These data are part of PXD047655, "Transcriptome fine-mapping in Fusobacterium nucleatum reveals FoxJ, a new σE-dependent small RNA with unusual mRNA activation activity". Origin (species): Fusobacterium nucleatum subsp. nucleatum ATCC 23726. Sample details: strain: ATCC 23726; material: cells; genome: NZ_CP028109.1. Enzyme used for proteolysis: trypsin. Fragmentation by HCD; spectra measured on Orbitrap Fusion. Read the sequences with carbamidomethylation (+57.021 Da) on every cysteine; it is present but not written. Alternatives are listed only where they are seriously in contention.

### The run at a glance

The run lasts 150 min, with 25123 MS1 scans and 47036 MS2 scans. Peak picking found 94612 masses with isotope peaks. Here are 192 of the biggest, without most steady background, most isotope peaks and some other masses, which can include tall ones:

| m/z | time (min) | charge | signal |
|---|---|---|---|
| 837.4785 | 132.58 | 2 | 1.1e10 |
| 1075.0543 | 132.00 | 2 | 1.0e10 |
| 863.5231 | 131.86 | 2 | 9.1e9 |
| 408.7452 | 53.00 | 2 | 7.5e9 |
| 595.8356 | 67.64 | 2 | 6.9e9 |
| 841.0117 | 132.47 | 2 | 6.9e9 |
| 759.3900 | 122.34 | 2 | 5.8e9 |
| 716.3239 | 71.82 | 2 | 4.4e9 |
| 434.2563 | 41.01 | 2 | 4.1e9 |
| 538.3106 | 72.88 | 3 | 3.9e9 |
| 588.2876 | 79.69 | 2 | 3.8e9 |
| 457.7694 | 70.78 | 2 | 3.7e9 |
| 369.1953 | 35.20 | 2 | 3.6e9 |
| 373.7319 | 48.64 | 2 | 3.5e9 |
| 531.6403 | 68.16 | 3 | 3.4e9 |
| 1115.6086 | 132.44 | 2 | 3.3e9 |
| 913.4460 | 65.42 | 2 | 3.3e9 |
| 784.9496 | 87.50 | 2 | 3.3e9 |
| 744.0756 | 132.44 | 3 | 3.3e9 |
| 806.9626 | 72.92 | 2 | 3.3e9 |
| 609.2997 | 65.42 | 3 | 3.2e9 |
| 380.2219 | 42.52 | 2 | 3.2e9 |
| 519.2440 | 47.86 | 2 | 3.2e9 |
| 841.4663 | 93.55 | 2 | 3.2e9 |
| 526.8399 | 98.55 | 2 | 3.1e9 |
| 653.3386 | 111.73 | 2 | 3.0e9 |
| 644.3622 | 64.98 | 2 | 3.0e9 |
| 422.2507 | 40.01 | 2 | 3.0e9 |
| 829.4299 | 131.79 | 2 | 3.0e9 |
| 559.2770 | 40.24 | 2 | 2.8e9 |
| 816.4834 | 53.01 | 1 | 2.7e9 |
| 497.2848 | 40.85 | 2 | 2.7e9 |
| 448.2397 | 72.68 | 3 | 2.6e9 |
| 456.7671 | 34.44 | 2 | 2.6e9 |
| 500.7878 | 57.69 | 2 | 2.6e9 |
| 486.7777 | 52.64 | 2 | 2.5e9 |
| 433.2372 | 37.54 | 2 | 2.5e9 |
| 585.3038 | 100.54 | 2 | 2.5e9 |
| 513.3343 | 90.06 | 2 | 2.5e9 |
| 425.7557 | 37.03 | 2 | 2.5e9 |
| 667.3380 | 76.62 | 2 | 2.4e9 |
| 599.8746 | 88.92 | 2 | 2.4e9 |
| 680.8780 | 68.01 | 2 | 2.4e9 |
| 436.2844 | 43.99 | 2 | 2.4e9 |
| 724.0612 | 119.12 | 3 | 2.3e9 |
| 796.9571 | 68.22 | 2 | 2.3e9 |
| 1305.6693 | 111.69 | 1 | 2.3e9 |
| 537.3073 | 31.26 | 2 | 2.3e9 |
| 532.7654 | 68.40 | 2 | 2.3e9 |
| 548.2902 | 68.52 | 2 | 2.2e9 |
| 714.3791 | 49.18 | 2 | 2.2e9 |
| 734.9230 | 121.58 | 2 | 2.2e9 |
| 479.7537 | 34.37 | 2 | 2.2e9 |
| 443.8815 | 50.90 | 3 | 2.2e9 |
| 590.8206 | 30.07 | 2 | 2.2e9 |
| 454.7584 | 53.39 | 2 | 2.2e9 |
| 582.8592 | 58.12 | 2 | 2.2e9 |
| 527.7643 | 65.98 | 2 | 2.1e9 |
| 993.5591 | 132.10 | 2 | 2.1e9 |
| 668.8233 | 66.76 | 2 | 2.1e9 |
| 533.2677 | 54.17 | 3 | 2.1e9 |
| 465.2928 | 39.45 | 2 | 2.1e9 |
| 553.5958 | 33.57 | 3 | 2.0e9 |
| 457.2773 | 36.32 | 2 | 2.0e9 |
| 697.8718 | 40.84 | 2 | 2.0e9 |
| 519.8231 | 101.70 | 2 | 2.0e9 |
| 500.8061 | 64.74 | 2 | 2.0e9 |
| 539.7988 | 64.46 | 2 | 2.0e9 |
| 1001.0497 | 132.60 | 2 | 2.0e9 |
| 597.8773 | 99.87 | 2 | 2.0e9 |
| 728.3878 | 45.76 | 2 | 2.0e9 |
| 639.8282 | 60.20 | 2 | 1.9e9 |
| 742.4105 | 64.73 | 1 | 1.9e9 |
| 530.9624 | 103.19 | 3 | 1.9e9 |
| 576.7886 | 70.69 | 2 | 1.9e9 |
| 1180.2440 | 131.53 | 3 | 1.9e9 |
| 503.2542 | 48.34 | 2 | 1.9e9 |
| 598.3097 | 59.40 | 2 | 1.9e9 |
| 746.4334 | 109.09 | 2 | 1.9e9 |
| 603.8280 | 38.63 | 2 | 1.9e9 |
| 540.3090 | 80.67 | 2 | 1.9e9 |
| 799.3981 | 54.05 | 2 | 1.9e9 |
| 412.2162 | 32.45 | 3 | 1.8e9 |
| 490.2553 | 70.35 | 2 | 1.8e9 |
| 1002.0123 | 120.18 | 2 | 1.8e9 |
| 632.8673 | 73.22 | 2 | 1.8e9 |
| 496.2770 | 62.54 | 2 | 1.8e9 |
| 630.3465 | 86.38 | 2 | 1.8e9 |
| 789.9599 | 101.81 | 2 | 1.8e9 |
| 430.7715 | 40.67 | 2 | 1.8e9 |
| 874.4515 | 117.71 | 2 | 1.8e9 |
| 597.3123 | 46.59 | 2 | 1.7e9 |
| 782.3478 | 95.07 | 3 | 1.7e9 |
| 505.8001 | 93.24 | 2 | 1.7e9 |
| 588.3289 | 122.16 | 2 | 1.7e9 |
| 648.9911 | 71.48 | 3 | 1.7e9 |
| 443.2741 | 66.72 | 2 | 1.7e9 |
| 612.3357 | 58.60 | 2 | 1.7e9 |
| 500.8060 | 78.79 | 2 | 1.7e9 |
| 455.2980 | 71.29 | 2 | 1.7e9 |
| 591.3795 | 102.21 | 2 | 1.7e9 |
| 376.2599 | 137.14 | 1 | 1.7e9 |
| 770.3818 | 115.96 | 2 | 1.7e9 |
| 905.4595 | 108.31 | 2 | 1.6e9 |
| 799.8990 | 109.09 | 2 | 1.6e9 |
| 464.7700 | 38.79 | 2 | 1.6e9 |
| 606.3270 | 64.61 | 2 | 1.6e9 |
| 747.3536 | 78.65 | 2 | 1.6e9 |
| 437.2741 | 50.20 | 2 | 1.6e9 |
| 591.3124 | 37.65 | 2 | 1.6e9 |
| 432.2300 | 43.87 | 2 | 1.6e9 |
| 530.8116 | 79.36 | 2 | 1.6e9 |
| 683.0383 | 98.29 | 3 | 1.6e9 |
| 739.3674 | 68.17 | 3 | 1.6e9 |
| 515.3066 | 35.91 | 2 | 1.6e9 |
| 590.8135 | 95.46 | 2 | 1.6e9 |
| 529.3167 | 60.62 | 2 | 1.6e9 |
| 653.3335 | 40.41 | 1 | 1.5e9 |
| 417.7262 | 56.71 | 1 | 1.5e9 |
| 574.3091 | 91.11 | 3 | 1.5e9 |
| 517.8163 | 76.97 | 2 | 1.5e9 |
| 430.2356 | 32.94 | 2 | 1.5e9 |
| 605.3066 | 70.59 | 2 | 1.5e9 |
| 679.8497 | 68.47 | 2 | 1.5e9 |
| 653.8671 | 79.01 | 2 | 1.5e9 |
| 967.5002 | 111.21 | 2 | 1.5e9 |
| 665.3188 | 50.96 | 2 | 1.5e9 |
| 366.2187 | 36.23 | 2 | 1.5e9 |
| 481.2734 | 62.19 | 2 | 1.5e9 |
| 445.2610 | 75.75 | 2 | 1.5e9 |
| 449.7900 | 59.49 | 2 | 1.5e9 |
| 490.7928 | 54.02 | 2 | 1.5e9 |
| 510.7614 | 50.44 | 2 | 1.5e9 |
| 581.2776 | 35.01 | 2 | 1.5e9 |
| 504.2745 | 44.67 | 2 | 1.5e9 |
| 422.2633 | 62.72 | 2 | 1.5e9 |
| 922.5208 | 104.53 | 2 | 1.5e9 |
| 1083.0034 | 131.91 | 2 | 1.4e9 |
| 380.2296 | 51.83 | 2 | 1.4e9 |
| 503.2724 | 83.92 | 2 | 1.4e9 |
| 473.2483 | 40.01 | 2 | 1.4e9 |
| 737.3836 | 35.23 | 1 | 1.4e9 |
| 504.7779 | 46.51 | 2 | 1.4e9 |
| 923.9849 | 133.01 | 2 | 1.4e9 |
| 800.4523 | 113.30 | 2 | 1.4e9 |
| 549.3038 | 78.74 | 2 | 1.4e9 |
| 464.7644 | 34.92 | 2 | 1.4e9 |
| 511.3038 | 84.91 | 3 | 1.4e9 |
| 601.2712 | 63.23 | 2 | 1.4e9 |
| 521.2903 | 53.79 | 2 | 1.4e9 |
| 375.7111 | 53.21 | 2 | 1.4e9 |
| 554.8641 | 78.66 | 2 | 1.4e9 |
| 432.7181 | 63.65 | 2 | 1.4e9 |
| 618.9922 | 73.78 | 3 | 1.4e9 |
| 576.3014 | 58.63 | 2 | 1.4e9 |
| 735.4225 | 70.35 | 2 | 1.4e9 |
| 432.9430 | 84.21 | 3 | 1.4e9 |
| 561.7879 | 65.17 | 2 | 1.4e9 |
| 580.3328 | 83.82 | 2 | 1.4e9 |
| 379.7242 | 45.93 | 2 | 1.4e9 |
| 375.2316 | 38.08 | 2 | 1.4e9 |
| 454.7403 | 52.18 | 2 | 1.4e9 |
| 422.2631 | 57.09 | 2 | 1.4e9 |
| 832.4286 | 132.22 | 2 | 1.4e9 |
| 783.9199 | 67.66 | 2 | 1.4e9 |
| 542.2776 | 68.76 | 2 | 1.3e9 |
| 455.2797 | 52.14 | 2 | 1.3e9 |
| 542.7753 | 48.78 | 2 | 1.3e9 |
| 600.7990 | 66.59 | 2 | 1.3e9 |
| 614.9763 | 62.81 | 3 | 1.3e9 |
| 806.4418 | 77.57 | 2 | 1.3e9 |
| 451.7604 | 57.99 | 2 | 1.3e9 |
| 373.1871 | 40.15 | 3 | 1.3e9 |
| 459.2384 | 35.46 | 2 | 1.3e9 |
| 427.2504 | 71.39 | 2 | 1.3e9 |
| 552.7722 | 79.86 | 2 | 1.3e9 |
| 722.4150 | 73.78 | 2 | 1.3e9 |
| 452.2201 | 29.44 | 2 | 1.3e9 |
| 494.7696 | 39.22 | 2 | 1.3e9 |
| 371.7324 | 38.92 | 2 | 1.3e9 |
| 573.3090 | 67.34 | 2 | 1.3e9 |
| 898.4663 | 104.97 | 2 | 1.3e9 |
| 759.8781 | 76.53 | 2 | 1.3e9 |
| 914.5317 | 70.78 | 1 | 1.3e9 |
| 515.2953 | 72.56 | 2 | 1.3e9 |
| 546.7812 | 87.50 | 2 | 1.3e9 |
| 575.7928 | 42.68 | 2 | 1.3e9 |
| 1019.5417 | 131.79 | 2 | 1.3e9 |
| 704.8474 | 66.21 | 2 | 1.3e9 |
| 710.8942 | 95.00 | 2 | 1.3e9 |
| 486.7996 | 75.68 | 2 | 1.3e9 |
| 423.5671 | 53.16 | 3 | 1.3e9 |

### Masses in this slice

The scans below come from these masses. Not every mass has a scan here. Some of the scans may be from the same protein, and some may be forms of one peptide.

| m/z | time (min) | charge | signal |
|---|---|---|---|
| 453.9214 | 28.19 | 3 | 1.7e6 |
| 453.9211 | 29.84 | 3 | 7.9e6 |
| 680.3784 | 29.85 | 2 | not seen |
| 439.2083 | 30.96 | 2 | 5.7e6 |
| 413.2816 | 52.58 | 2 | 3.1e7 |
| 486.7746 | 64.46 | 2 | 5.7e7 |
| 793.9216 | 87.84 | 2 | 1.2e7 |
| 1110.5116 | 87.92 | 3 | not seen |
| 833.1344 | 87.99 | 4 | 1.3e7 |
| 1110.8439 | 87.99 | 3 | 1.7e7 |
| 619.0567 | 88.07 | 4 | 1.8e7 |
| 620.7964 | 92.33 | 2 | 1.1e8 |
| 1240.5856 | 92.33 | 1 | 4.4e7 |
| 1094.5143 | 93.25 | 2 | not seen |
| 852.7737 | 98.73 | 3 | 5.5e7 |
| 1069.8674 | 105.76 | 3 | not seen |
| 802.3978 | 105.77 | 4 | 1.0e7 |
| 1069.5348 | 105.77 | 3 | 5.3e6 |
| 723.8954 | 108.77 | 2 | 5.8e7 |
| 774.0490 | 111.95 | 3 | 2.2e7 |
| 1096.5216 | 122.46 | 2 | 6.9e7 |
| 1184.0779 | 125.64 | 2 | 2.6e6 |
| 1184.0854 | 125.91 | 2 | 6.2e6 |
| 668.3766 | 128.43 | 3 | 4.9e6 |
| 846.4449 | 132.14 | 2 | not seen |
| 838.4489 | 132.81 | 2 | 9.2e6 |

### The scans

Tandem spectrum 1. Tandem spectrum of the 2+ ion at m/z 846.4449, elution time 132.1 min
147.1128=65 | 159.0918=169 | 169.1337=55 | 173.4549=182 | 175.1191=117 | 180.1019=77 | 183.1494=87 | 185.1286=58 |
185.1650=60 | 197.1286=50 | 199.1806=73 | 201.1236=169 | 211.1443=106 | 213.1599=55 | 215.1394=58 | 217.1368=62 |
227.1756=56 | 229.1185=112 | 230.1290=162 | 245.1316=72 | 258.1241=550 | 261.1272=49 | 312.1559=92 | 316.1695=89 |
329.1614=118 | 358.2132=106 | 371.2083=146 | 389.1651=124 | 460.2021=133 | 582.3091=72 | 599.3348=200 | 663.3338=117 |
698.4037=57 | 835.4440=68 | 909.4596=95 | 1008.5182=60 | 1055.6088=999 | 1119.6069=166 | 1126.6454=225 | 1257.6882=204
Match: WAIMAPIFVPMLM(ox)R
Assignment confidence: tentative
Runners-up: WAIMAPIFVPM(ox)LMR (tentative)
Localization is not certain.
Marked peaks (top candidate): 159.0918 -> W immonium, 175.1191 -> y1, 230.1290 -> a2, 258.1241 -> b2, 316.1695 -> int(AIM), 358.2132 -> int(PIF), 371.2083 -> b3, 599.3348 -> y5-CH4SO, 663.3338 -> y5, 698.4037 -> y6-CH4SO, 1055.6088 -> y9-CH4SO, 1119.6069 -> y9, 1126.6454 -> y10-CH4SO, 1257.6882 -> y11-CH4SO

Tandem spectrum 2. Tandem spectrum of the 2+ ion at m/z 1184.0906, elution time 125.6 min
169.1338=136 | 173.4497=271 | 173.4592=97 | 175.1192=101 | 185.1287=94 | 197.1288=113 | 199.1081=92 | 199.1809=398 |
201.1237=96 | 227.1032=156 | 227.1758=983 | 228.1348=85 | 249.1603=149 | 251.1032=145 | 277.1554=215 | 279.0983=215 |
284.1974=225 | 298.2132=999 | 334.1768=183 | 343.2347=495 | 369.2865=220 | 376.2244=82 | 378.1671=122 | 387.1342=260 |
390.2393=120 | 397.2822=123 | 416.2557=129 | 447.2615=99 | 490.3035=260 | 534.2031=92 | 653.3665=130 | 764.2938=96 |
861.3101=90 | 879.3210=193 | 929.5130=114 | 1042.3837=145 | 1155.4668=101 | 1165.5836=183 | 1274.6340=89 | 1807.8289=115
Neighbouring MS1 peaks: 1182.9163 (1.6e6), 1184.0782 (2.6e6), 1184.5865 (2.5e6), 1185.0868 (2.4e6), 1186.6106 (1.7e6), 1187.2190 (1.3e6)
Match: LLAVYPECFTEDYLYFPVK
Assignment confidence: firm
Marked peaks: 169.1338 -> int(PV-CO), 185.1287 -> int(LA), 197.1288 -> int(PV), 199.1081 -> int(PE-CO), 199.1809 -> a2, 227.1032 -> int(PE), 227.1758 -> b2, 249.1603 -> int(YL-CO), 251.1032 -> int(DY-CO), 277.1554 -> int(YL), 279.0983 -> int(DY), 284.1974 -> int(LAV), 298.2132 -> b3, 334.1768 -> int(AVY), 343.2347 -> y3, 369.2865 -> a4, 378.1671 -> int(FTE), 387.1342 -> int(PEC), 397.2822 -> b4, 447.2615 -> int(LAVY), 490.3035 -> y4, 534.2031 -> int(PECF), 653.3665 -> y5, 764.2938 -> int(PECFTE), 929.5130 -> y7, 1274.6340 -> y10, 1807.8289 -> y14

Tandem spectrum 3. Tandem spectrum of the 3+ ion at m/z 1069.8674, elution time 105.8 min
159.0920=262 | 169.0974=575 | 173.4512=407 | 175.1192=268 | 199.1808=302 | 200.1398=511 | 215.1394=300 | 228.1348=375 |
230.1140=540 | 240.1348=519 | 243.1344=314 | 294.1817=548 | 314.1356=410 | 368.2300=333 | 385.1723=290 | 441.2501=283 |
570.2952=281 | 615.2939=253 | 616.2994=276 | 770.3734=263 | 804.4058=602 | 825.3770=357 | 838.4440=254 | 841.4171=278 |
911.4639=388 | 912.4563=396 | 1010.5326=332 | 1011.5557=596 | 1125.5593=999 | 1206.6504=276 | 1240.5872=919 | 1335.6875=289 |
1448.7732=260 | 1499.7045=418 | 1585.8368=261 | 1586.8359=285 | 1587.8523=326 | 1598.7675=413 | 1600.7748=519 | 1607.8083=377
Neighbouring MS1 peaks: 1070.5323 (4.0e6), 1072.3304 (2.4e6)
Match: APTDYLLHVDSETGVPAAKDGGVAAAEEFFK isolated at M+2
Assignment confidence: good
Marked peaks: 169.0974 -> b2, 200.1398 -> int(AK), 228.1348 -> int(GVA), 240.1348 -> int(PAA), 294.1817 -> y2, 314.1356 -> int(PTD), 368.2300 -> int(PAAK), 385.1723 -> b4, 441.2501 -> y3, 570.2952 -> y4, 770.3734 -> y6, 804.4058 -> y16^2, 841.4171 -> y7, 911.4639 -> b8, 912.4563 -> y8, 1010.5326 -> b9, 1125.5593 -> b10, 1240.5872 -> y12, 1499.7045 -> b14, 1598.7675 -> b15, 1607.8083 -> y16

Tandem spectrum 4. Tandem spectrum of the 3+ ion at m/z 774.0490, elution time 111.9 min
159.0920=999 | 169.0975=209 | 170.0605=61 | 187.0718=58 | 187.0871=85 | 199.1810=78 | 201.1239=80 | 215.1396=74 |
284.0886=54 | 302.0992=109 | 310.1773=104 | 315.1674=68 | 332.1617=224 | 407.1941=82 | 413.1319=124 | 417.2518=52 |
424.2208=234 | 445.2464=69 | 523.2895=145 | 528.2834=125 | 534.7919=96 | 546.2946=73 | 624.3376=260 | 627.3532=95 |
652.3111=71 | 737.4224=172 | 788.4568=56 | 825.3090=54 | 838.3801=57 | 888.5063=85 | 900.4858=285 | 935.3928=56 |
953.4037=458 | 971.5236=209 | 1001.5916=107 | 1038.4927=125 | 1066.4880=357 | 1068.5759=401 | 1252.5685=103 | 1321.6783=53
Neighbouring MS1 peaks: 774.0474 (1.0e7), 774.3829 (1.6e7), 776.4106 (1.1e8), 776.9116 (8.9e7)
Match: KFGFGDGEDIWPAYLTVNYK
Assignment confidence: firm
Marked peaks: 159.0920 -> W immonium, 169.0975 -> int(PA), 187.0718 -> int(GE), 201.1239 -> int(TV), 215.1396 -> int(LT), 284.0886 -> int(DGE-H2O), 302.0992 -> int(DGE), 310.1773 -> y2, 315.1674 -> int(TVN), 332.1617 -> int(PAY), 407.1941 -> y3-NH3, 424.2208 -> y3, 445.2464 -> int(PAYL), 523.2895 -> y4, 534.7919 -> y9^2, 546.2946 -> int(PAYLT), 624.3376 -> y5, 652.3111 -> b6, 737.4224 -> y6, 838.3801 -> b8, 900.4858 -> y7, 935.3928 -> b9-H2O, 953.4037 -> b9, 971.5236 -> y8, 1038.4927 -> a10, 1066.4880 -> b10, 1068.5759 -> y9, 1252.5685 -> b11

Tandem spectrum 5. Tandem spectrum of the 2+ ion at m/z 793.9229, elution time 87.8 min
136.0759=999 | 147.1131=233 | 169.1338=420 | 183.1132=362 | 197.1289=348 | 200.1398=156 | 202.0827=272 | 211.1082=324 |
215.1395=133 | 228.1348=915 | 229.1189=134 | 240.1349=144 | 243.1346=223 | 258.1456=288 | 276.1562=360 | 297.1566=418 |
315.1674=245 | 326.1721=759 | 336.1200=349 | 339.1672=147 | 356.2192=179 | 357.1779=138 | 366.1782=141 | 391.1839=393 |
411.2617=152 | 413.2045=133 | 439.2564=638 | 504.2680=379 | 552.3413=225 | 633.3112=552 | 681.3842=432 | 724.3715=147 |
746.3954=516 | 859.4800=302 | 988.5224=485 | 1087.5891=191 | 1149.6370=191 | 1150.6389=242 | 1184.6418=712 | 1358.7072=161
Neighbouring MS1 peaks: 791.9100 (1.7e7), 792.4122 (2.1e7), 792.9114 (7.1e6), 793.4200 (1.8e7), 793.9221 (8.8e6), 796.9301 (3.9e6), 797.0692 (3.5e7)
Match: INSSPVEIIEIDEK isolated at M+1
Assignment confidence: firm
Marked peaks: 147.1131 -> y1, 169.1338 -> int(PV-CO), 197.1289 -> int(PV), 200.1398 -> a2, 202.0827 -> int(NS), 211.1082 -> b2-NH3, 215.1395 -> int(EI-CO), 228.1348 -> b2, 229.1189 -> int(VE), 243.1346 -> int(EI), 258.1456 -> y2-H2O, 276.1562 -> y2, 297.1566 -> b3-H2O, 315.1674 -> b3, 326.1721 -> int(PVE), 356.2192 -> int(EII), 391.1839 -> y3, 413.2045 -> int(SPVE), 439.2564 -> int(PVEI), 504.2680 -> y4, 552.3413 -> int(PVEII), 633.3112 -> y5, 681.3842 -> int(PVEIIE), 746.3954 -> y6, 859.4800 -> y7, 988.5224 -> y8, 1087.5891 -> y9, 1184.6418 -> y10, 1358.7072 -> y12

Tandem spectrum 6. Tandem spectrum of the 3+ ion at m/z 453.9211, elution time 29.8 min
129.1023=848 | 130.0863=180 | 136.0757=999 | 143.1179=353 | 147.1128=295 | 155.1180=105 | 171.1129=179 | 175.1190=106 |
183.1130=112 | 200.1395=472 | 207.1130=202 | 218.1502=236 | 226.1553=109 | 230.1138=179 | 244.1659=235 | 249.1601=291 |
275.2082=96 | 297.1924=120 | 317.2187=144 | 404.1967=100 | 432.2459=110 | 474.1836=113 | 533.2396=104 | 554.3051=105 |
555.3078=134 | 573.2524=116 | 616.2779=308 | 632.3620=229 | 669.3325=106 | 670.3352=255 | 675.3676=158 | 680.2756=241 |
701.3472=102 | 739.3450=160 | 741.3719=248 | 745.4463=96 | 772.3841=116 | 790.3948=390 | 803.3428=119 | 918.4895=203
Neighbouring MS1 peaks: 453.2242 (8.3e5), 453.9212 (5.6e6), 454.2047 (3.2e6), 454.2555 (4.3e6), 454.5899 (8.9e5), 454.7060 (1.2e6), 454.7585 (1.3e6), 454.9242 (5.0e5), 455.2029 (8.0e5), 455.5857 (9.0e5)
Match: VAGTIKN(deam)DKDVAK
Assignment confidence: firm
Marked peaks: 129.1023 -> y1-H2O, 130.0863 -> y1-NH3, 143.1179 -> a2, 147.1128 -> y1, 171.1129 -> b2, 200.1395 -> a3, 218.1502 -> y2, 230.1138 -> int(AGT), 317.2187 -> y3, 432.2459 -> y4, 474.1836 -> int(N(deam)DKD), 675.3676 -> y6, 772.3841 -> y7-H2O, 790.3948 -> y7, 918.4895 -> y8

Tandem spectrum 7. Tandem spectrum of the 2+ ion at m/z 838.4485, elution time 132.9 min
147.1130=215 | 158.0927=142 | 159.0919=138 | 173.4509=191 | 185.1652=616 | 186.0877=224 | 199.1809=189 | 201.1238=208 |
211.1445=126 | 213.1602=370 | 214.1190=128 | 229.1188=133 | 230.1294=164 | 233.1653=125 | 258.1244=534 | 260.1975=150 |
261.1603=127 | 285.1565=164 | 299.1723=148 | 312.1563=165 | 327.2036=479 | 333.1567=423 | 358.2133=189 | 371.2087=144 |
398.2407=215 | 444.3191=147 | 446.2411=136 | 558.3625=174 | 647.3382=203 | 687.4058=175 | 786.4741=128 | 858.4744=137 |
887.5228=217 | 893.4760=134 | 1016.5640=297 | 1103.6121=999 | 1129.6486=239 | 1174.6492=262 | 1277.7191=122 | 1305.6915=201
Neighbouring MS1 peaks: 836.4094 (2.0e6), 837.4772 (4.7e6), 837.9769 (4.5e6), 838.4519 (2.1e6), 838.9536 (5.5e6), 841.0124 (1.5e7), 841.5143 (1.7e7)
Match: WAIMAPIFVPMLMR
Assignment confidence: good
Marked peaks: 158.0927 -> y1-NH3, 159.0919 -> W immonium, 230.1294 -> a2, 258.1244 -> b2, 358.2133 -> int(PIF), 371.2087 -> b3, 647.3382 -> y5, 893.4760 -> y7, 1103.6121 -> y9, 1174.6492 -> y10, 1305.6915 -> y11

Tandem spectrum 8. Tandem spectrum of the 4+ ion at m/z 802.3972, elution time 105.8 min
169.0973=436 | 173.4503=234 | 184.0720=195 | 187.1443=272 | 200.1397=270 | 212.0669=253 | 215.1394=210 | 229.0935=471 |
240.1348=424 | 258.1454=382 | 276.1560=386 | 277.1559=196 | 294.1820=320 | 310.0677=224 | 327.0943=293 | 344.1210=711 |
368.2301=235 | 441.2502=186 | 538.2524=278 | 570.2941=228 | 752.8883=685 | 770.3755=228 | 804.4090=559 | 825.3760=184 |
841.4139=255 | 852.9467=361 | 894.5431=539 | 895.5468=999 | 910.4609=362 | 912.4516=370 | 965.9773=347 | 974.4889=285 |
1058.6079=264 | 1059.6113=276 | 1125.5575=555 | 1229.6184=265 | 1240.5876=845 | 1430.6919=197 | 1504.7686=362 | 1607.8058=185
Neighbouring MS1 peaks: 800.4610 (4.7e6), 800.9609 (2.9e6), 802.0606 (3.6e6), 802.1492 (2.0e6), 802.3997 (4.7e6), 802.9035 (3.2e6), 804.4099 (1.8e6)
Match: APTDYLLHVDSETGVPAAKDGGVAAAEEFFK isolated at M+1
Assignment confidence: good
Marked peaks: 169.0973 -> b2, 240.1348 -> int(PAA), 258.1454 -> int(TGV), 277.1559 -> y2-NH3, 294.1820 -> y2, 368.2301 -> int(PAAK), 441.2502 -> y3, 570.2941 -> y4, 770.3755 -> y6, 804.4090 -> y16^2, 841.4139 -> y7, 912.4516 -> y8, 974.4889 -> b19-H2O^2, 1125.5575 -> b10, 1240.5876 -> y12, 1607.8058 -> y16

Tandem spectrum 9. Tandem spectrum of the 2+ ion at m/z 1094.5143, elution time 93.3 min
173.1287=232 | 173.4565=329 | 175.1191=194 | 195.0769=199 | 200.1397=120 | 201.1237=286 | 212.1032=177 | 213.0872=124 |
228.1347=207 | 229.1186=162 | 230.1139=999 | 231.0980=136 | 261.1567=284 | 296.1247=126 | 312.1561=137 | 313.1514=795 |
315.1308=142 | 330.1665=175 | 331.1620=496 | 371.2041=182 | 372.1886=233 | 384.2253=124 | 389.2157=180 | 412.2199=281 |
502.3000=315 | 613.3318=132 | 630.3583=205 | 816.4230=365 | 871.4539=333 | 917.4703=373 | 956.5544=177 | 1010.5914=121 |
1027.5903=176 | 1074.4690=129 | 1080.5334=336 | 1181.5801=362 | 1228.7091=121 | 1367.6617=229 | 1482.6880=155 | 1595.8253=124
Match: TQTVEFDWTYTGEQLQNK
Assignment confidence: firm
Marked peaks: 173.1287 -> int(TV-CO), 201.1237 -> int(TV), 212.1032 -> b2-H2O, 213.0872 -> b2-NH3, 229.1186 -> int(VE), 230.1139 -> b2, 261.1567 -> y2, 312.1561 -> int(TVE-H2O), 313.1514 -> b3-H2O, 315.1308 -> int(GEQ), 330.1665 -> int(TVE), 331.1620 -> b3, 371.2041 -> y3-H2O, 372.1886 -> y3-NH3, 389.2157 -> y3, 412.2199 -> b4-H2O, 502.3000 -> y4, 613.3318 -> y5-NH3, 630.3583 -> y5, 816.4230 -> y7, 917.4703 -> y8, 1080.5334 -> y9, 1181.5801 -> y10, 1367.6617 -> y11, 1482.6880 -> y12

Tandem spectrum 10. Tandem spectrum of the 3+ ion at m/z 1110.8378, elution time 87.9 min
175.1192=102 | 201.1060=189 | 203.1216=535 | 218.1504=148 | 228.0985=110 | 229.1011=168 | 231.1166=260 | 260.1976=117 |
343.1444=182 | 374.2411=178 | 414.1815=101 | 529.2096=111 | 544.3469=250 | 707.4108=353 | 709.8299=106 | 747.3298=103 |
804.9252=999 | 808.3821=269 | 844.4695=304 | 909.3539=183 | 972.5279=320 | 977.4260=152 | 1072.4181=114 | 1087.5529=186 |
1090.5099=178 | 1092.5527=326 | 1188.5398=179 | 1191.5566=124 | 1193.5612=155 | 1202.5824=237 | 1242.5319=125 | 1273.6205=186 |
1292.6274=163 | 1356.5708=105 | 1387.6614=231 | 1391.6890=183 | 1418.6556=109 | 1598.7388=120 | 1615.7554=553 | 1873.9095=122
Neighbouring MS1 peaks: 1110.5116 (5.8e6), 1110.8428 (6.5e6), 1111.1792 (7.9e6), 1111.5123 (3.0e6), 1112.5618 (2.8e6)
Match: VMSEDGKTELTSGTFMPMNADDGAHYGINIK isolated at M+1
Assignment confidence: firm
Marked peaks: 201.1060 -> int(MP-CO), 203.1216 -> a2, 229.1011 -> int(MP), 231.1166 -> b2, 260.1976 -> y2, 343.1444 -> int(PMN), 374.2411 -> y3, 414.1815 -> int(PMNA), 529.2096 -> int(PMNAD), 544.3469 -> y5, 707.4108 -> y6, 709.8299 -> b14-H2O^2, 747.3298 -> b7, 808.3821 -> y15^2, 844.4695 -> y7, 972.5279 -> y9, 977.4260 -> b9, 1087.5529 -> y10, 1090.5099 -> b10, 1191.5566 -> b11, 1202.5824 -> y11, 1273.6205 -> y12, 1387.6614 -> y13, 1418.6556 -> b14-H2O, 1598.7388 -> y15-NH3, 1615.7554 -> y15

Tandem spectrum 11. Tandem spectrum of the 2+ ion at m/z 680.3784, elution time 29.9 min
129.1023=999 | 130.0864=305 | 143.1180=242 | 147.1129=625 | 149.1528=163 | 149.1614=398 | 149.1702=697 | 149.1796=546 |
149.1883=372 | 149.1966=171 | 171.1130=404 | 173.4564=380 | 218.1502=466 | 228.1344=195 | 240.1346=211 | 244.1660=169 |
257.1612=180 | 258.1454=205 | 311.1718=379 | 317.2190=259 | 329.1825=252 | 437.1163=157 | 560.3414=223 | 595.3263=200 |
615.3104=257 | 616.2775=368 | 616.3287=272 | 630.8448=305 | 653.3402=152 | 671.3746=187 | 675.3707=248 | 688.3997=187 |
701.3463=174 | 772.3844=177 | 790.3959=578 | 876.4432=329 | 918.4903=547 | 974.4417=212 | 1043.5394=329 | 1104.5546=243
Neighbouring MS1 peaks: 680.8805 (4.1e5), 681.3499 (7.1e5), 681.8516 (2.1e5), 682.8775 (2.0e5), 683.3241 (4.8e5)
The same neutral mass as scan 6, in a different charge state and at about the same time. Recurring here: scan 6's b2, y1, y2, y3, y6, y7 and y8.
Match: VAGTIKN(deam)DKDVAK
Assignment confidence: firm
Marked peaks: 129.1023 -> y1-H2O, 130.0864 -> y1-NH3, 143.1180 -> a2, 147.1129 -> y1, 171.1130 -> b2, 218.1502 -> y2, 228.1344 -> b3, 311.1718 -> b4-H2O, 317.2190 -> y3, 329.1825 -> b4, 560.3414 -> y5, 595.3263 -> y11^2, 630.8448 -> y12^2, 671.3746 -> prec-H2O^2, 675.3707 -> y6, 772.3844 -> y7-H2O, 790.3959 -> y7, 918.4903 -> y8, 1043.5394 -> b10

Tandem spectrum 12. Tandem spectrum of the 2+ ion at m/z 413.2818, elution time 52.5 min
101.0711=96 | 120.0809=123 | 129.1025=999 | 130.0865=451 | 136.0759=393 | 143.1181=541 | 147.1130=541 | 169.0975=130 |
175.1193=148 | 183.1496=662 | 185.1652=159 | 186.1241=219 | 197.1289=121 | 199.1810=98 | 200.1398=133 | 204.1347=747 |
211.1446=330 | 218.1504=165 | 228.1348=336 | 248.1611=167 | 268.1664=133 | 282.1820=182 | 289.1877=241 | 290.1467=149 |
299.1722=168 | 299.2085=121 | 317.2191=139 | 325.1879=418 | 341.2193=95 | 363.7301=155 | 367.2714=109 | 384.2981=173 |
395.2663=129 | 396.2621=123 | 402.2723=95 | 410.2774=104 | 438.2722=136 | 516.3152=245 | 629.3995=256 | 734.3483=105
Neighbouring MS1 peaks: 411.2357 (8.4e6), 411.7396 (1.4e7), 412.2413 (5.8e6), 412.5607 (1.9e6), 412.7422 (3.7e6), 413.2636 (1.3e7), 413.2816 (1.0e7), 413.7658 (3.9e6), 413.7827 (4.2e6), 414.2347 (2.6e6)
Match: KGLIPIGK
Assignment confidence: firm
Marked peaks: 129.1025 -> y1-H2O, 130.0865 -> y1-NH3, 147.1130 -> y1, 169.0975 -> b2-NH3, 186.1241 -> b2, 204.1347 -> y2, 268.1664 -> int(PIG), 282.1820 -> b3-NH3, 299.2085 -> b3, 317.2191 -> y3, 395.2663 -> b4-NH3, 396.2621 -> y4-H2O

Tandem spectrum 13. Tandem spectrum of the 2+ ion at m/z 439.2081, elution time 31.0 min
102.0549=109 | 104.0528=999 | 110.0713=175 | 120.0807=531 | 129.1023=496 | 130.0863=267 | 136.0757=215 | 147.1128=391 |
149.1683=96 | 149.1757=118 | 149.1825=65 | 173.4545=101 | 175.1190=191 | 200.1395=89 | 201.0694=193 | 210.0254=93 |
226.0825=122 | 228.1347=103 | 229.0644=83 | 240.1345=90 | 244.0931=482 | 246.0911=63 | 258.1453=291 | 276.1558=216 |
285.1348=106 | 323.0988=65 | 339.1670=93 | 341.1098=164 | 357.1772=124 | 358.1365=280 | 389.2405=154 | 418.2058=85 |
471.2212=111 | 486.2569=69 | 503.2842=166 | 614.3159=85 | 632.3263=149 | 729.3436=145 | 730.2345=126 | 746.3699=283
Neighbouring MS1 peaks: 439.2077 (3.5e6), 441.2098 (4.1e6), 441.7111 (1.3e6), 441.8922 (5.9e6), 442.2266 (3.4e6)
Match: MNENLEK
Assignment confidence: firm
Marked peaks: 102.0549 -> E immonium, 104.0528 -> M immonium, 129.1023 -> y1-H2O, 130.0863 -> y1-NH3, 147.1128 -> y1, 200.1395 -> int(NL-CO), 226.0825 -> int(NE-H2O), 228.1347 -> int(NL), 229.0644 -> b2-NH3, 244.0931 -> int(NE), 246.0911 -> b2, 258.1453 -> y2-H2O, 276.1558 -> y2, 339.1670 -> int(ENL-H2O), 357.1772 -> int(ENL), 358.1365 -> int(NEN), 389.2405 -> y3, 471.2212 -> int(NENL), 486.2569 -> y4-NH3, 503.2842 -> y4, 614.3159 -> y5-H2O, 632.3263 -> y5, 729.3436 -> y6-NH3, 746.3699 -> y6

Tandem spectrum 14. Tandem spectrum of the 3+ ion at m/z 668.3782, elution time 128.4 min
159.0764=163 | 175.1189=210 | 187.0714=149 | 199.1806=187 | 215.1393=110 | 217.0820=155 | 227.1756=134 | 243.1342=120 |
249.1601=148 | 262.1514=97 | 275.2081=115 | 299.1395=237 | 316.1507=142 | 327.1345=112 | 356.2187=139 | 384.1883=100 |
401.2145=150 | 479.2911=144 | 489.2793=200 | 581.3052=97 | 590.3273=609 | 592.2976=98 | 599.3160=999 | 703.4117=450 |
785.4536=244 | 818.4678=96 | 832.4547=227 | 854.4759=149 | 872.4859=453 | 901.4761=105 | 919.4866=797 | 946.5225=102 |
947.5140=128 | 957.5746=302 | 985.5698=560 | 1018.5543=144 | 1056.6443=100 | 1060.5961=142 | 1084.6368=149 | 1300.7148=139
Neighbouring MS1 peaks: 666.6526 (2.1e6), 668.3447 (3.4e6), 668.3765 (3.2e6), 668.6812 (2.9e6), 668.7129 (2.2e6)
Match: LSSLRLDSLVSELTNLSR
Assignment confidence: firm
Marked peaks: 175.1189 -> y1, 215.1393 -> int(LT), 217.0820 -> int(SE), 243.1342 -> int(EL), 262.1514 -> y2, 316.1507 -> int(LDS), 489.2793 -> y4, 590.3273 -> y5, 703.4117 -> y6, 785.4536 -> b7, 832.4547 -> y7, 854.4759 -> b8-H2O, 872.4859 -> b8, 901.4761 -> y8-H2O, 919.4866 -> y8, 957.5746 -> a9, 985.5698 -> b9, 1018.5543 -> y9, 1056.6443 -> a10, 1084.6368 -> b10, 1300.7148 -> b12

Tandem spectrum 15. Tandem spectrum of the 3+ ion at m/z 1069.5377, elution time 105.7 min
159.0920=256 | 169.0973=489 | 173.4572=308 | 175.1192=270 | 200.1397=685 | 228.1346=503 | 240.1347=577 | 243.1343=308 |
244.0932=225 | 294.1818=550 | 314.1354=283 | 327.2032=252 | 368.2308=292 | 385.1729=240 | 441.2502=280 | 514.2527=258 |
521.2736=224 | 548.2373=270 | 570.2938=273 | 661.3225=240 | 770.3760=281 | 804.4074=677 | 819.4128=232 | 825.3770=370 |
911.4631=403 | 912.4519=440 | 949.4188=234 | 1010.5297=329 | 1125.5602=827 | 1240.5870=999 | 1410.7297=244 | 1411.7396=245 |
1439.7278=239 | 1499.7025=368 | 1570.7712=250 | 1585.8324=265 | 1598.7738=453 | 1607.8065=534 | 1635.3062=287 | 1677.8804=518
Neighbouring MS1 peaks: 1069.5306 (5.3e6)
Match: APTDYLLHVDSETGVPAAKDGGVAAAEEFFK isolated at M+1
Assignment confidence: good
Marked peaks: 169.0973 -> b2, 200.1397 -> int(AK), 228.1346 -> int(GVA), 240.1347 -> int(PAA), 294.1818 -> y2, 314.1354 -> int(PTD), 368.2308 -> int(PAAK), 385.1729 -> b4, 441.2502 -> y3, 548.2373 -> b5, 570.2938 -> y4, 661.3225 -> b6, 770.3760 -> y6, 804.4074 -> y16^2, 911.4631 -> b8, 912.4519 -> y8, 1010.5297 -> b9, 1125.5602 -> b10, 1240.5870 -> y12, 1439.7278 -> y14, 1499.7025 -> b14, 1570.7712 -> a15, 1598.7738 -> b15, 1607.8065 -> y16

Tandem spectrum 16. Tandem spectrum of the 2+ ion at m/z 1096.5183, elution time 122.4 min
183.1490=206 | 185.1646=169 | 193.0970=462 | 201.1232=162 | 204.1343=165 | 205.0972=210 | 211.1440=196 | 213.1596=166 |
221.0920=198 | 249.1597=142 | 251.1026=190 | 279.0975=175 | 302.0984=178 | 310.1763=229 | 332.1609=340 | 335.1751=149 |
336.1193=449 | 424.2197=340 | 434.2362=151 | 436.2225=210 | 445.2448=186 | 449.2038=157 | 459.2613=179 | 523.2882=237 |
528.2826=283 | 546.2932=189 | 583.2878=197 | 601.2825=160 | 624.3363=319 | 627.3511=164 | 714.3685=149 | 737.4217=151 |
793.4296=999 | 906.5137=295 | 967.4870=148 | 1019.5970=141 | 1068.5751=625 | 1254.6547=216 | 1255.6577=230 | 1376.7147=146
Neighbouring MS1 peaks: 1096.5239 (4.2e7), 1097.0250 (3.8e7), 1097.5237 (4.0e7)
Against scan 4, the neutral mass is about 128.10 Da lighter. The peaks in common include scan 4's y2, y3, y4, y5, y6 and y9.
Match: FGFGDGEDIWPAYLTVNYK
Assignment confidence: good
Marked peaks: 205.0972 -> b2, 302.0984 -> int(DGE), 310.1763 -> y2, 332.1609 -> int(PAY), 424.2197 -> y3, 445.2448 -> int(PAYL), 523.2882 -> y4, 546.2932 -> int(PAYLT), 624.3363 -> y5, 737.4217 -> y6, 1068.5751 -> y9, 1254.6547 -> y10, 1255.6577 -> y10 M+1

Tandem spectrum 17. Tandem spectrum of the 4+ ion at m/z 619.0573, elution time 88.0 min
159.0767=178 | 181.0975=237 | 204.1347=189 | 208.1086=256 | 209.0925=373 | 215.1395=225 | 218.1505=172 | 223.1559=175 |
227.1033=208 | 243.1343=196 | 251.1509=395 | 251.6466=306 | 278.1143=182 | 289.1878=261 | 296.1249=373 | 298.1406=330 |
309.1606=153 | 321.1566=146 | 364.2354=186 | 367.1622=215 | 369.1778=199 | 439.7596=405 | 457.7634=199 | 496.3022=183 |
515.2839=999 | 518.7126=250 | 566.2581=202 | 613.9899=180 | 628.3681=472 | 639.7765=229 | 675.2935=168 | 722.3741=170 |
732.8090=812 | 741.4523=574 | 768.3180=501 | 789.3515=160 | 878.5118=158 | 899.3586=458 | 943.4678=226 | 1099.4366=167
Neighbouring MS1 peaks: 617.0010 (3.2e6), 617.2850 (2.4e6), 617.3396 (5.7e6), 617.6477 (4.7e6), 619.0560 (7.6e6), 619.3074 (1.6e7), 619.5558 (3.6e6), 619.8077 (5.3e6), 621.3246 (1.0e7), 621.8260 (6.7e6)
Match: QPSAAESDMHLEADIHLLPEAAK
Assignment confidence: good
Marked peaks: 159.0767 -> int(SA), 208.1086 -> b2-H2O, 209.0925 -> b2-NH3, 215.1395 -> int(LE-CO), 218.1505 -> y2, 223.1559 -> int(HL-CO), 227.1033 -> int(PE), 243.1343 -> int(LE), 251.1509 -> int(HL), 289.1878 -> y3, 296.1249 -> b3-NH3, 298.1406 -> int(PEA), 364.2354 -> int(IHL), 367.1622 -> b4-NH3, 369.1778 -> int(PEAA), 439.7596 -> y8^2, 496.3022 -> y9^2, 515.2839 -> y5, 518.7126 -> b10-H2O^2, 566.2581 -> b6-H2O, 628.3681 -> y6, 639.7765 -> b12-H2O^2, 675.2935 -> b13-H2O^2, 732.8090 -> b14-H2O^2, 741.4523 -> y7, 768.3180 -> b8-H2O, 789.3515 -> b15-H2O^2, 878.5118 -> y8, 899.3586 -> b9-H2O

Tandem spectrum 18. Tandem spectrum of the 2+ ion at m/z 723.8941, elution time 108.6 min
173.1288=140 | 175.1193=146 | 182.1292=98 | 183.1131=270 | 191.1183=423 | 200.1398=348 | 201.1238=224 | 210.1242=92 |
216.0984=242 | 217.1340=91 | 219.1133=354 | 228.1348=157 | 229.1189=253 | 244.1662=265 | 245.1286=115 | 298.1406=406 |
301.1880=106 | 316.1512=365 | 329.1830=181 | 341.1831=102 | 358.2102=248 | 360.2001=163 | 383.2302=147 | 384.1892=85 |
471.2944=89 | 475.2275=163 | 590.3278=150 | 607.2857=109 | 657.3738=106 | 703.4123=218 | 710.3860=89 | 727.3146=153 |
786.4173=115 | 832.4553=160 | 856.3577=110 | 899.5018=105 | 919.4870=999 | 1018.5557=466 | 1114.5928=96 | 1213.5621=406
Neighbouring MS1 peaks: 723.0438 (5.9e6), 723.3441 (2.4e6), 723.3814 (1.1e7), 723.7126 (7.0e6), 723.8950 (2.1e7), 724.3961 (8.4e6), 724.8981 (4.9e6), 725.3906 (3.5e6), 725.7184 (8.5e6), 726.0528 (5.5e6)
Against scan 14, this peptide measures about 556.34 Da lighter. Recurring here: scan 14's y1, y5, y6, y7, y8 and y9. Moved by the same mass: that scan's b7 to 229.1189 (b2 here), b8 to 316.1512 (b3 here).
Match: LDSLVSELTNLSR
Assignment confidence: firm
Marked peaks: 175.1193 -> y1, 200.1398 -> int(NL-CO), 201.1238 -> a2, 216.0984 -> int(TN), 228.1348 -> int(NL), 229.1189 -> b2, 245.1286 -> y2-NH3, 298.1406 -> b3-H2O, 316.1512 -> b3, 329.1830 -> int(LTN), 358.2102 -> y3-NH3, 590.3278 -> y5, 703.4123 -> y6, 832.4553 -> y7, 919.4870 -> y8, 1018.5557 -> y9
Likely also present: AFLSQIEWLNPK, charge 2, m/z 723.39; its peaks: 219.1133 -> b2, 244.1662 -> y2, 471.2944 -> y4, 657.3738 -> y5, 786.4173 -> y6, 899.5018 -> y7, 1114.5928 -> y9

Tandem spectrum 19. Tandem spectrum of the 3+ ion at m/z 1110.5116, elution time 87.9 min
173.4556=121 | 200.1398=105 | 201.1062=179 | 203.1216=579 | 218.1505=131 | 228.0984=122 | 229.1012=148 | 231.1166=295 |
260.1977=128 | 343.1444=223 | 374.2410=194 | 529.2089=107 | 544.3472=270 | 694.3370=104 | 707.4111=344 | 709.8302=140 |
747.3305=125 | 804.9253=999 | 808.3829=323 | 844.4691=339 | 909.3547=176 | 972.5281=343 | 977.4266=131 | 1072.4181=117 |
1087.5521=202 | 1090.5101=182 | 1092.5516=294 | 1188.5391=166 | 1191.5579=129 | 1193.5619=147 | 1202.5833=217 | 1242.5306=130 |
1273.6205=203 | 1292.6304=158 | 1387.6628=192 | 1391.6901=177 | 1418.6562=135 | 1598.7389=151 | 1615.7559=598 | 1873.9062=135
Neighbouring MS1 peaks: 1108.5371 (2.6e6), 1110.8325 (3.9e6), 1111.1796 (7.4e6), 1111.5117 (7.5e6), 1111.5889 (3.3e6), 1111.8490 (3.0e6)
Match: VMSEDGKTELTSGTFMPMNADDGAHYGINIK
Assignment confidence: firm
Marked peaks: 201.1062 -> int(MP-CO), 203.1216 -> a2, 229.1012 -> int(MP), 231.1166 -> b2, 260.1977 -> y2, 343.1444 -> int(PMN), 374.2410 -> y3, 529.2089 -> int(PMNAD), 544.3472 -> y5, 694.3370 -> y13^2, 707.4111 -> y6, 709.8302 -> b14-H2O^2, 747.3305 -> b7, 808.3829 -> y15^2, 844.4691 -> y7, 972.5281 -> y9, 977.4266 -> b9, 1087.5521 -> y10, 1090.5101 -> b10, 1191.5579 -> b11, 1202.5833 -> y11, 1273.6205 -> y12, 1387.6628 -> y13, 1418.6562 -> b14-H2O, 1598.7389 -> y15-NH3, 1615.7559 -> y15

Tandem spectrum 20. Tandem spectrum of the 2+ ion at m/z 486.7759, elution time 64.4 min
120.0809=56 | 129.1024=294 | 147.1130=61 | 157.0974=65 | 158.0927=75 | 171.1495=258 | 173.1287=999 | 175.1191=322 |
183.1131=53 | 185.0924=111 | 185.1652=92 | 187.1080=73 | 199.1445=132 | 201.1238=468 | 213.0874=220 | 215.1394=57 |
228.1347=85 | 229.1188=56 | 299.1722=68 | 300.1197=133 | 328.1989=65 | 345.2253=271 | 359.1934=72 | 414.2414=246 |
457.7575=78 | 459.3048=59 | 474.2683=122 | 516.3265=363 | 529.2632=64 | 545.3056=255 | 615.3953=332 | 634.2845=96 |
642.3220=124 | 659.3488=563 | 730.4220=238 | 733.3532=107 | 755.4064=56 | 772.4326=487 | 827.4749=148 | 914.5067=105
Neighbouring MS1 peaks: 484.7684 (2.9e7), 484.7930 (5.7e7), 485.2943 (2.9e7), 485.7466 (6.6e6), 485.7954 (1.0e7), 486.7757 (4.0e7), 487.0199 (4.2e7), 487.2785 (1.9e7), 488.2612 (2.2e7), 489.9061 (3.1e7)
Match: SLLNAEGIR
Assignment confidence: firm
Marked peaks: 158.0927 -> y1-NH3, 173.1287 -> a2, 175.1191 -> y1, 183.1131 -> b2-H2O, 201.1238 -> b2, 228.1347 -> int(LN), 299.1722 -> int(LNA), 328.1989 -> y3-NH3, 345.2253 -> y3, 474.2683 -> y4, 545.3056 -> y5, 642.3220 -> y6-NH3, 659.3488 -> y6, 755.4064 -> y7-NH3, 772.4326 -> y7
Likely also present: GFKGDEVVVVSPDVGGVKR, charge 4, m/z 486.77; its peaks: 459.3048 -> y4, 516.3265 -> y5, 615.3953 -> y6, 634.2845 -> b6, 730.4220 -> y7, 733.3532 -> b7, 827.4749 -> y8, 914.5067 -> y9

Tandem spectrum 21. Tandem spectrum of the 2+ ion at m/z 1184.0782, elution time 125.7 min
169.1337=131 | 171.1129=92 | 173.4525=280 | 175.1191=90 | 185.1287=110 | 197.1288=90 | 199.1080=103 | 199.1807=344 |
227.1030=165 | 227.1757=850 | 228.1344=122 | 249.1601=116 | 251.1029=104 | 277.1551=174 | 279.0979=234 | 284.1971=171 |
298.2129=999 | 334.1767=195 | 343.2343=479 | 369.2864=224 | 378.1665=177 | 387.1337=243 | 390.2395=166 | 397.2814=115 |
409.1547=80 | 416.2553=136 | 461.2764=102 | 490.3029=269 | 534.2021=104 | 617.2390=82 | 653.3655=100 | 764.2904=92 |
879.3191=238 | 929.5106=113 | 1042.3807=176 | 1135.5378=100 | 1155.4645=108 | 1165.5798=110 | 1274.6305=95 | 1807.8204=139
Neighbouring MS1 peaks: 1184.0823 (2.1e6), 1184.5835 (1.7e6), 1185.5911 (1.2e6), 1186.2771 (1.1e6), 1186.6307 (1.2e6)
Same precursor as scan 2 and at about the same time. Recurring here: scan 2's b3, b4, y3, y4, y5, y7, y10 and y14.
Match: LLAVYPECFTEDYLYFPVK
Assignment confidence: good
Marked peaks: 169.1337 -> int(PV-CO), 171.1129 -> int(AV), 185.1287 -> int(LA), 197.1288 -> int(PV), 199.1080 -> int(PE-CO), 199.1807 -> a2, 227.1030 -> int(PE), 227.1757 -> b2, 249.1601 -> int(YL-CO), 251.1029 -> int(DY-CO), 277.1551 -> int(YL), 279.0979 -> int(DY), 284.1971 -> int(LAV), 298.2129 -> b3, 334.1767 -> int(AVY), 343.2343 -> y3, 369.2864 -> a4, 378.1665 -> int(FTE), 387.1337 -> int(PEC), 397.2814 -> b4, 409.1547 -> int(CFT), 490.3029 -> y4, 534.2021 -> int(PECF), 653.3655 -> y5, 764.2904 -> int(PECFTE), 929.5106 -> y7, 1274.6305 -> y10, 1807.8204 -> y14

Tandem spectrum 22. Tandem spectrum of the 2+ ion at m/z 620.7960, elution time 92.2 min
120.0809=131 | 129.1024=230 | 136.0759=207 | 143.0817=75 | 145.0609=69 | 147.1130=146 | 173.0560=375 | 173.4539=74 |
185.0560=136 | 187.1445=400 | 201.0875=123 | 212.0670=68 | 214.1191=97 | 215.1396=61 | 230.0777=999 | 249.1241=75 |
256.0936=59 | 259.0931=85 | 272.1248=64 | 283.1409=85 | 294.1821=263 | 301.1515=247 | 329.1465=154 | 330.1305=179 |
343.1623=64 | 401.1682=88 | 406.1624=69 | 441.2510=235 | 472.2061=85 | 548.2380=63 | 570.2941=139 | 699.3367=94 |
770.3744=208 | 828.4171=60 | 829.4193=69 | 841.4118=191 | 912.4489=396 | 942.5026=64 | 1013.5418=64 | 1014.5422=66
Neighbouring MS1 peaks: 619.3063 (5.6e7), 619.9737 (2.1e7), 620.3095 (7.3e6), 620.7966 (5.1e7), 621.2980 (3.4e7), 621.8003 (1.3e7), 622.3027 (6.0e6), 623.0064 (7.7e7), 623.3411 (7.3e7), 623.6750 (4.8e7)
Match: DGGVAAAEEFFK
Assignment confidence: firm
Marked peaks: 120.0809 -> F immonium, 129.1024 -> y1-H2O, 143.0817 -> int(AA), 145.0609 -> a2, 147.1130 -> y1, 173.0560 -> b2, 201.0875 -> int(AE), 212.0670 -> b3-H2O, 214.1191 -> int(GGV), 230.0777 -> b3, 259.0931 -> int(EE), 272.1248 -> int(AAE), 294.1821 -> y2, 301.1515 -> a4, 329.1465 -> b4, 330.1305 -> int(AEE), 343.1623 -> int(AAAE), 401.1682 -> int(AAEE), 406.1624 -> int(EEF), 441.2510 -> y3, 570.2941 -> y4, 699.3367 -> y5, 770.3744 -> y6, 841.4118 -> y7, 912.4489 -> y8

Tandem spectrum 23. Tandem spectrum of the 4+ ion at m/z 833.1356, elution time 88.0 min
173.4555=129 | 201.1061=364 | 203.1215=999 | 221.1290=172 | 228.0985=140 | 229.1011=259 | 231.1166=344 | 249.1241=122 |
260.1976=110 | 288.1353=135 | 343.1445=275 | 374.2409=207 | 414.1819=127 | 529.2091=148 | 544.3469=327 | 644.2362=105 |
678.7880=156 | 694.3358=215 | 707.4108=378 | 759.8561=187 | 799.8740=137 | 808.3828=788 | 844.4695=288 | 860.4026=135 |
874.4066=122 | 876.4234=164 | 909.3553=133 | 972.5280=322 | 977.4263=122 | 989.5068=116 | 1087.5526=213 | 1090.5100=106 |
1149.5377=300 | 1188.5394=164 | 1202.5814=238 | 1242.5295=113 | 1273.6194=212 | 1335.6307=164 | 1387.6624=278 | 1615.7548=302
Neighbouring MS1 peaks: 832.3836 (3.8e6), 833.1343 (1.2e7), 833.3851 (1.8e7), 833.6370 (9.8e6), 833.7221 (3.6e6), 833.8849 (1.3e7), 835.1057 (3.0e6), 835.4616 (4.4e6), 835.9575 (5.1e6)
The same neutral mass as scan 19, at another charge and at about the same time. Shared peaks include scan 19's y9, y10, y11, y12, y13, y13^2, y15 and y15^2.
Match: VMSEDGKTELTSGTFMPMNADDGAHYGINIK
Assignment confidence: firm
Marked peaks: 201.1061 -> int(MP-CO), 203.1215 -> a2, 221.1290 -> int(TF-CO), 229.1011 -> int(MP), 231.1166 -> b2, 249.1241 -> int(TF), 260.1976 -> y2, 343.1445 -> int(PMN), 374.2409 -> y3, 414.1819 -> int(PMNA), 529.2091 -> int(PMNAD), 544.3469 -> y5, 644.2362 -> int(PMNADD), 694.3358 -> y13^2, 707.4108 -> y6, 759.8561 -> y14^2, 799.8740 -> y15-NH3^2, 808.3828 -> y15^2, 844.4695 -> y7, 972.5280 -> y9, 977.4263 -> b9, 1087.5526 -> y10, 1090.5100 -> b10, 1202.5814 -> y11, 1273.6194 -> y12, 1387.6624 -> y13, 1615.7548 -> y15
Likely also present: APCSVCIETGVEWR, charge 2, m/z 832.38; its peaks: 876.4234 -> y7, 989.5068 -> y8, 1149.5377 -> y9, 1335.6307 -> y11

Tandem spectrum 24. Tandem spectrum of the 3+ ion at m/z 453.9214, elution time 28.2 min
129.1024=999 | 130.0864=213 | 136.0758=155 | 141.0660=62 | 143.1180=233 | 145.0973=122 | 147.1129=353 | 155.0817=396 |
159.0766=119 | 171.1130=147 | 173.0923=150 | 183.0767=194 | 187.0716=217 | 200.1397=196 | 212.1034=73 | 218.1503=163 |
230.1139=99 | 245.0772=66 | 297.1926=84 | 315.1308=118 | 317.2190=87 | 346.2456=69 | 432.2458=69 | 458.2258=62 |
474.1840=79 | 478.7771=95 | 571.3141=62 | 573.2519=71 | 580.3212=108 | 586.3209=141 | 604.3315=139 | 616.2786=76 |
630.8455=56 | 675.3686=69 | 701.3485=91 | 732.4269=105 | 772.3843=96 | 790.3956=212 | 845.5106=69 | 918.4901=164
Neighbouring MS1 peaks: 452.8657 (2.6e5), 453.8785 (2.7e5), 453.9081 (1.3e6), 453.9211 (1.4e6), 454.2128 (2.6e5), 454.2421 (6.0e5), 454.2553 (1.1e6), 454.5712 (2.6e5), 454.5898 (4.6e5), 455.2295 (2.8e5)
Same neutral mass as scan 11, at another charge, but 2 min earlier. Shared peaks include scan 11's b2, y1, y2, y3, y6, y7, y8 and y12^2.
Match: VAGTIKN(deam)DKDVAK
Assignment confidence: firm
Marked peaks: 129.1024 -> y1-H2O, 130.0864 -> y1-NH3, 143.1180 -> a2, 147.1129 -> y1, 171.1130 -> b2, 200.1397 -> a3, 212.1034 -> int(AGT-H2O), 218.1503 -> y2, 230.1139 -> int(AGT), 317.2190 -> y3, 432.2458 -> y4, 458.2258 -> int(DKDV), 474.1840 -> int(N(deam)DKD), 586.3209 -> y11-H2O^2, 630.8455 -> y12^2, 675.3686 -> y6, 772.3843 -> y7-H2O, 790.3956 -> y7, 918.4901 -> y8

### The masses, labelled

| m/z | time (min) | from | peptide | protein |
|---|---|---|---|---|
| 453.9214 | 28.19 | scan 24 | VAGTIKN(deam)DKDVAK | ydaH |
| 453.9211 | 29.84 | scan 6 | VAGTIKN(deam)DKDVAK | ydaH |
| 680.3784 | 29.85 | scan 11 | VAGTIKN(deam)DKDVAK | ydaH |
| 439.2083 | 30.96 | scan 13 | MNENLEK | S4 domain protein (D5RC55) |
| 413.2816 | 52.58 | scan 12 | KGLIPIGK | 34 kDa membrane antigen (D5RB47) |
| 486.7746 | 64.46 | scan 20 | SLLNAEGIR | ydaH |
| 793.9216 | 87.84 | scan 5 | INSSPVEIIEIDEK isolated at M+1 | S4 domain protein (D5RC55) |
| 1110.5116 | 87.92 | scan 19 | VMSEDGKTELTSGTFMPMNADDGAHYGINIK | 34 kDa membrane antigen (D5RB47) |
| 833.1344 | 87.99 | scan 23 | VMSEDGKTELTSGTFMPMNADDGAHYGINIK | 34 kDa membrane antigen (D5RB47) |
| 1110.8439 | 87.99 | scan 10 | VMSEDGKTELTSGTFMPMNADDGAHYGINIK isolated at M+1 | 34 kDa membrane antigen (D5RB47) |
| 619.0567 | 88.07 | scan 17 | QPSAAESDMHLEADIHLLPEAAK | 34 kDa membrane antigen (D5RB47) |
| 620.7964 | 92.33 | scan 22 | DGGVAAAEEFFK | 34 kDa membrane antigen (D5RB47) |
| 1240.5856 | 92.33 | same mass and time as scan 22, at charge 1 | DGGVAAAEEFFK | 34 kDa membrane antigen (D5RB47) |
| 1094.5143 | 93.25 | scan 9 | TQTVEFDWTYTGEQLQNK | 34 kDa membrane antigen (D5RB47) |
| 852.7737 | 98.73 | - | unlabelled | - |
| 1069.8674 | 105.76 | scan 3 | APTDYLLHVDSETGVPAAKDGGVAAAEEFFK isolated at M+2 | 34 kDa membrane antigen (D5RB47) |
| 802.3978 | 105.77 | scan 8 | APTDYLLHVDSETGVPAAKDGGVAAAEEFFK isolated at M+1 | 34 kDa membrane antigen (D5RB47) |
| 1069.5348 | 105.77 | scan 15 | APTDYLLHVDSETGVPAAKDGGVAAAEEFFK isolated at M+1 | 34 kDa membrane antigen (D5RB47) |
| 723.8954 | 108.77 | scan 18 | LDSLVSELTNLSR | S4 domain protein (D5RC55) |
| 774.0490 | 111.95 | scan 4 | KFGFGDGEDIWPAYLTVNYK | 34 kDa membrane antigen (D5RB47) |
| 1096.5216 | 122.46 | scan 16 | FGFGDGEDIWPAYLTVNYK | 34 kDa membrane antigen (D5RB47) |
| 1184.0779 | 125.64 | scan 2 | LLAVYPECFTEDYLYFPVK | S4 domain protein (D5RC55) |
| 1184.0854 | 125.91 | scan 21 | LLAVYPECFTEDYLYFPVK | S4 domain protein (D5RC55) |
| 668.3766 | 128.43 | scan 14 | LSSLRLDSLVSELTNLSR | S4 domain protein (D5RC55) |
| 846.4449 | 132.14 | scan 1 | WAIMAPIFVPMLM(ox)R (site uncertain) | ydaH |
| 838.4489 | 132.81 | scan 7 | WAIMAPIFVPMLMR | ydaH |

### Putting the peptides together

- Scans 1, 6, 7, 11, 20 and 24: 3 peptides of AbgT transporter family (ydaH, D5RD76). These scans cover residues 72-80, 324-336 and 411-424 of its 512 residues.
- Scans 2, 5, 13, 14, 18 and 21: 5 peptides of S4 domain protein (HMPREF0397_0790, D5RC55). These scans cover residues 1-7, 56-74, 135-148 and 162-179 of its 241 residues.
- Scans 3, 4, 8, 9, 10, 12, 15, 16, 17, 19, 22 and 23: 8 peptides of 34 kDa membrane antigen (HMPREF0397_0432, D5RB47). These scans cover residues 79-160 and 169-217 of its 217 residues.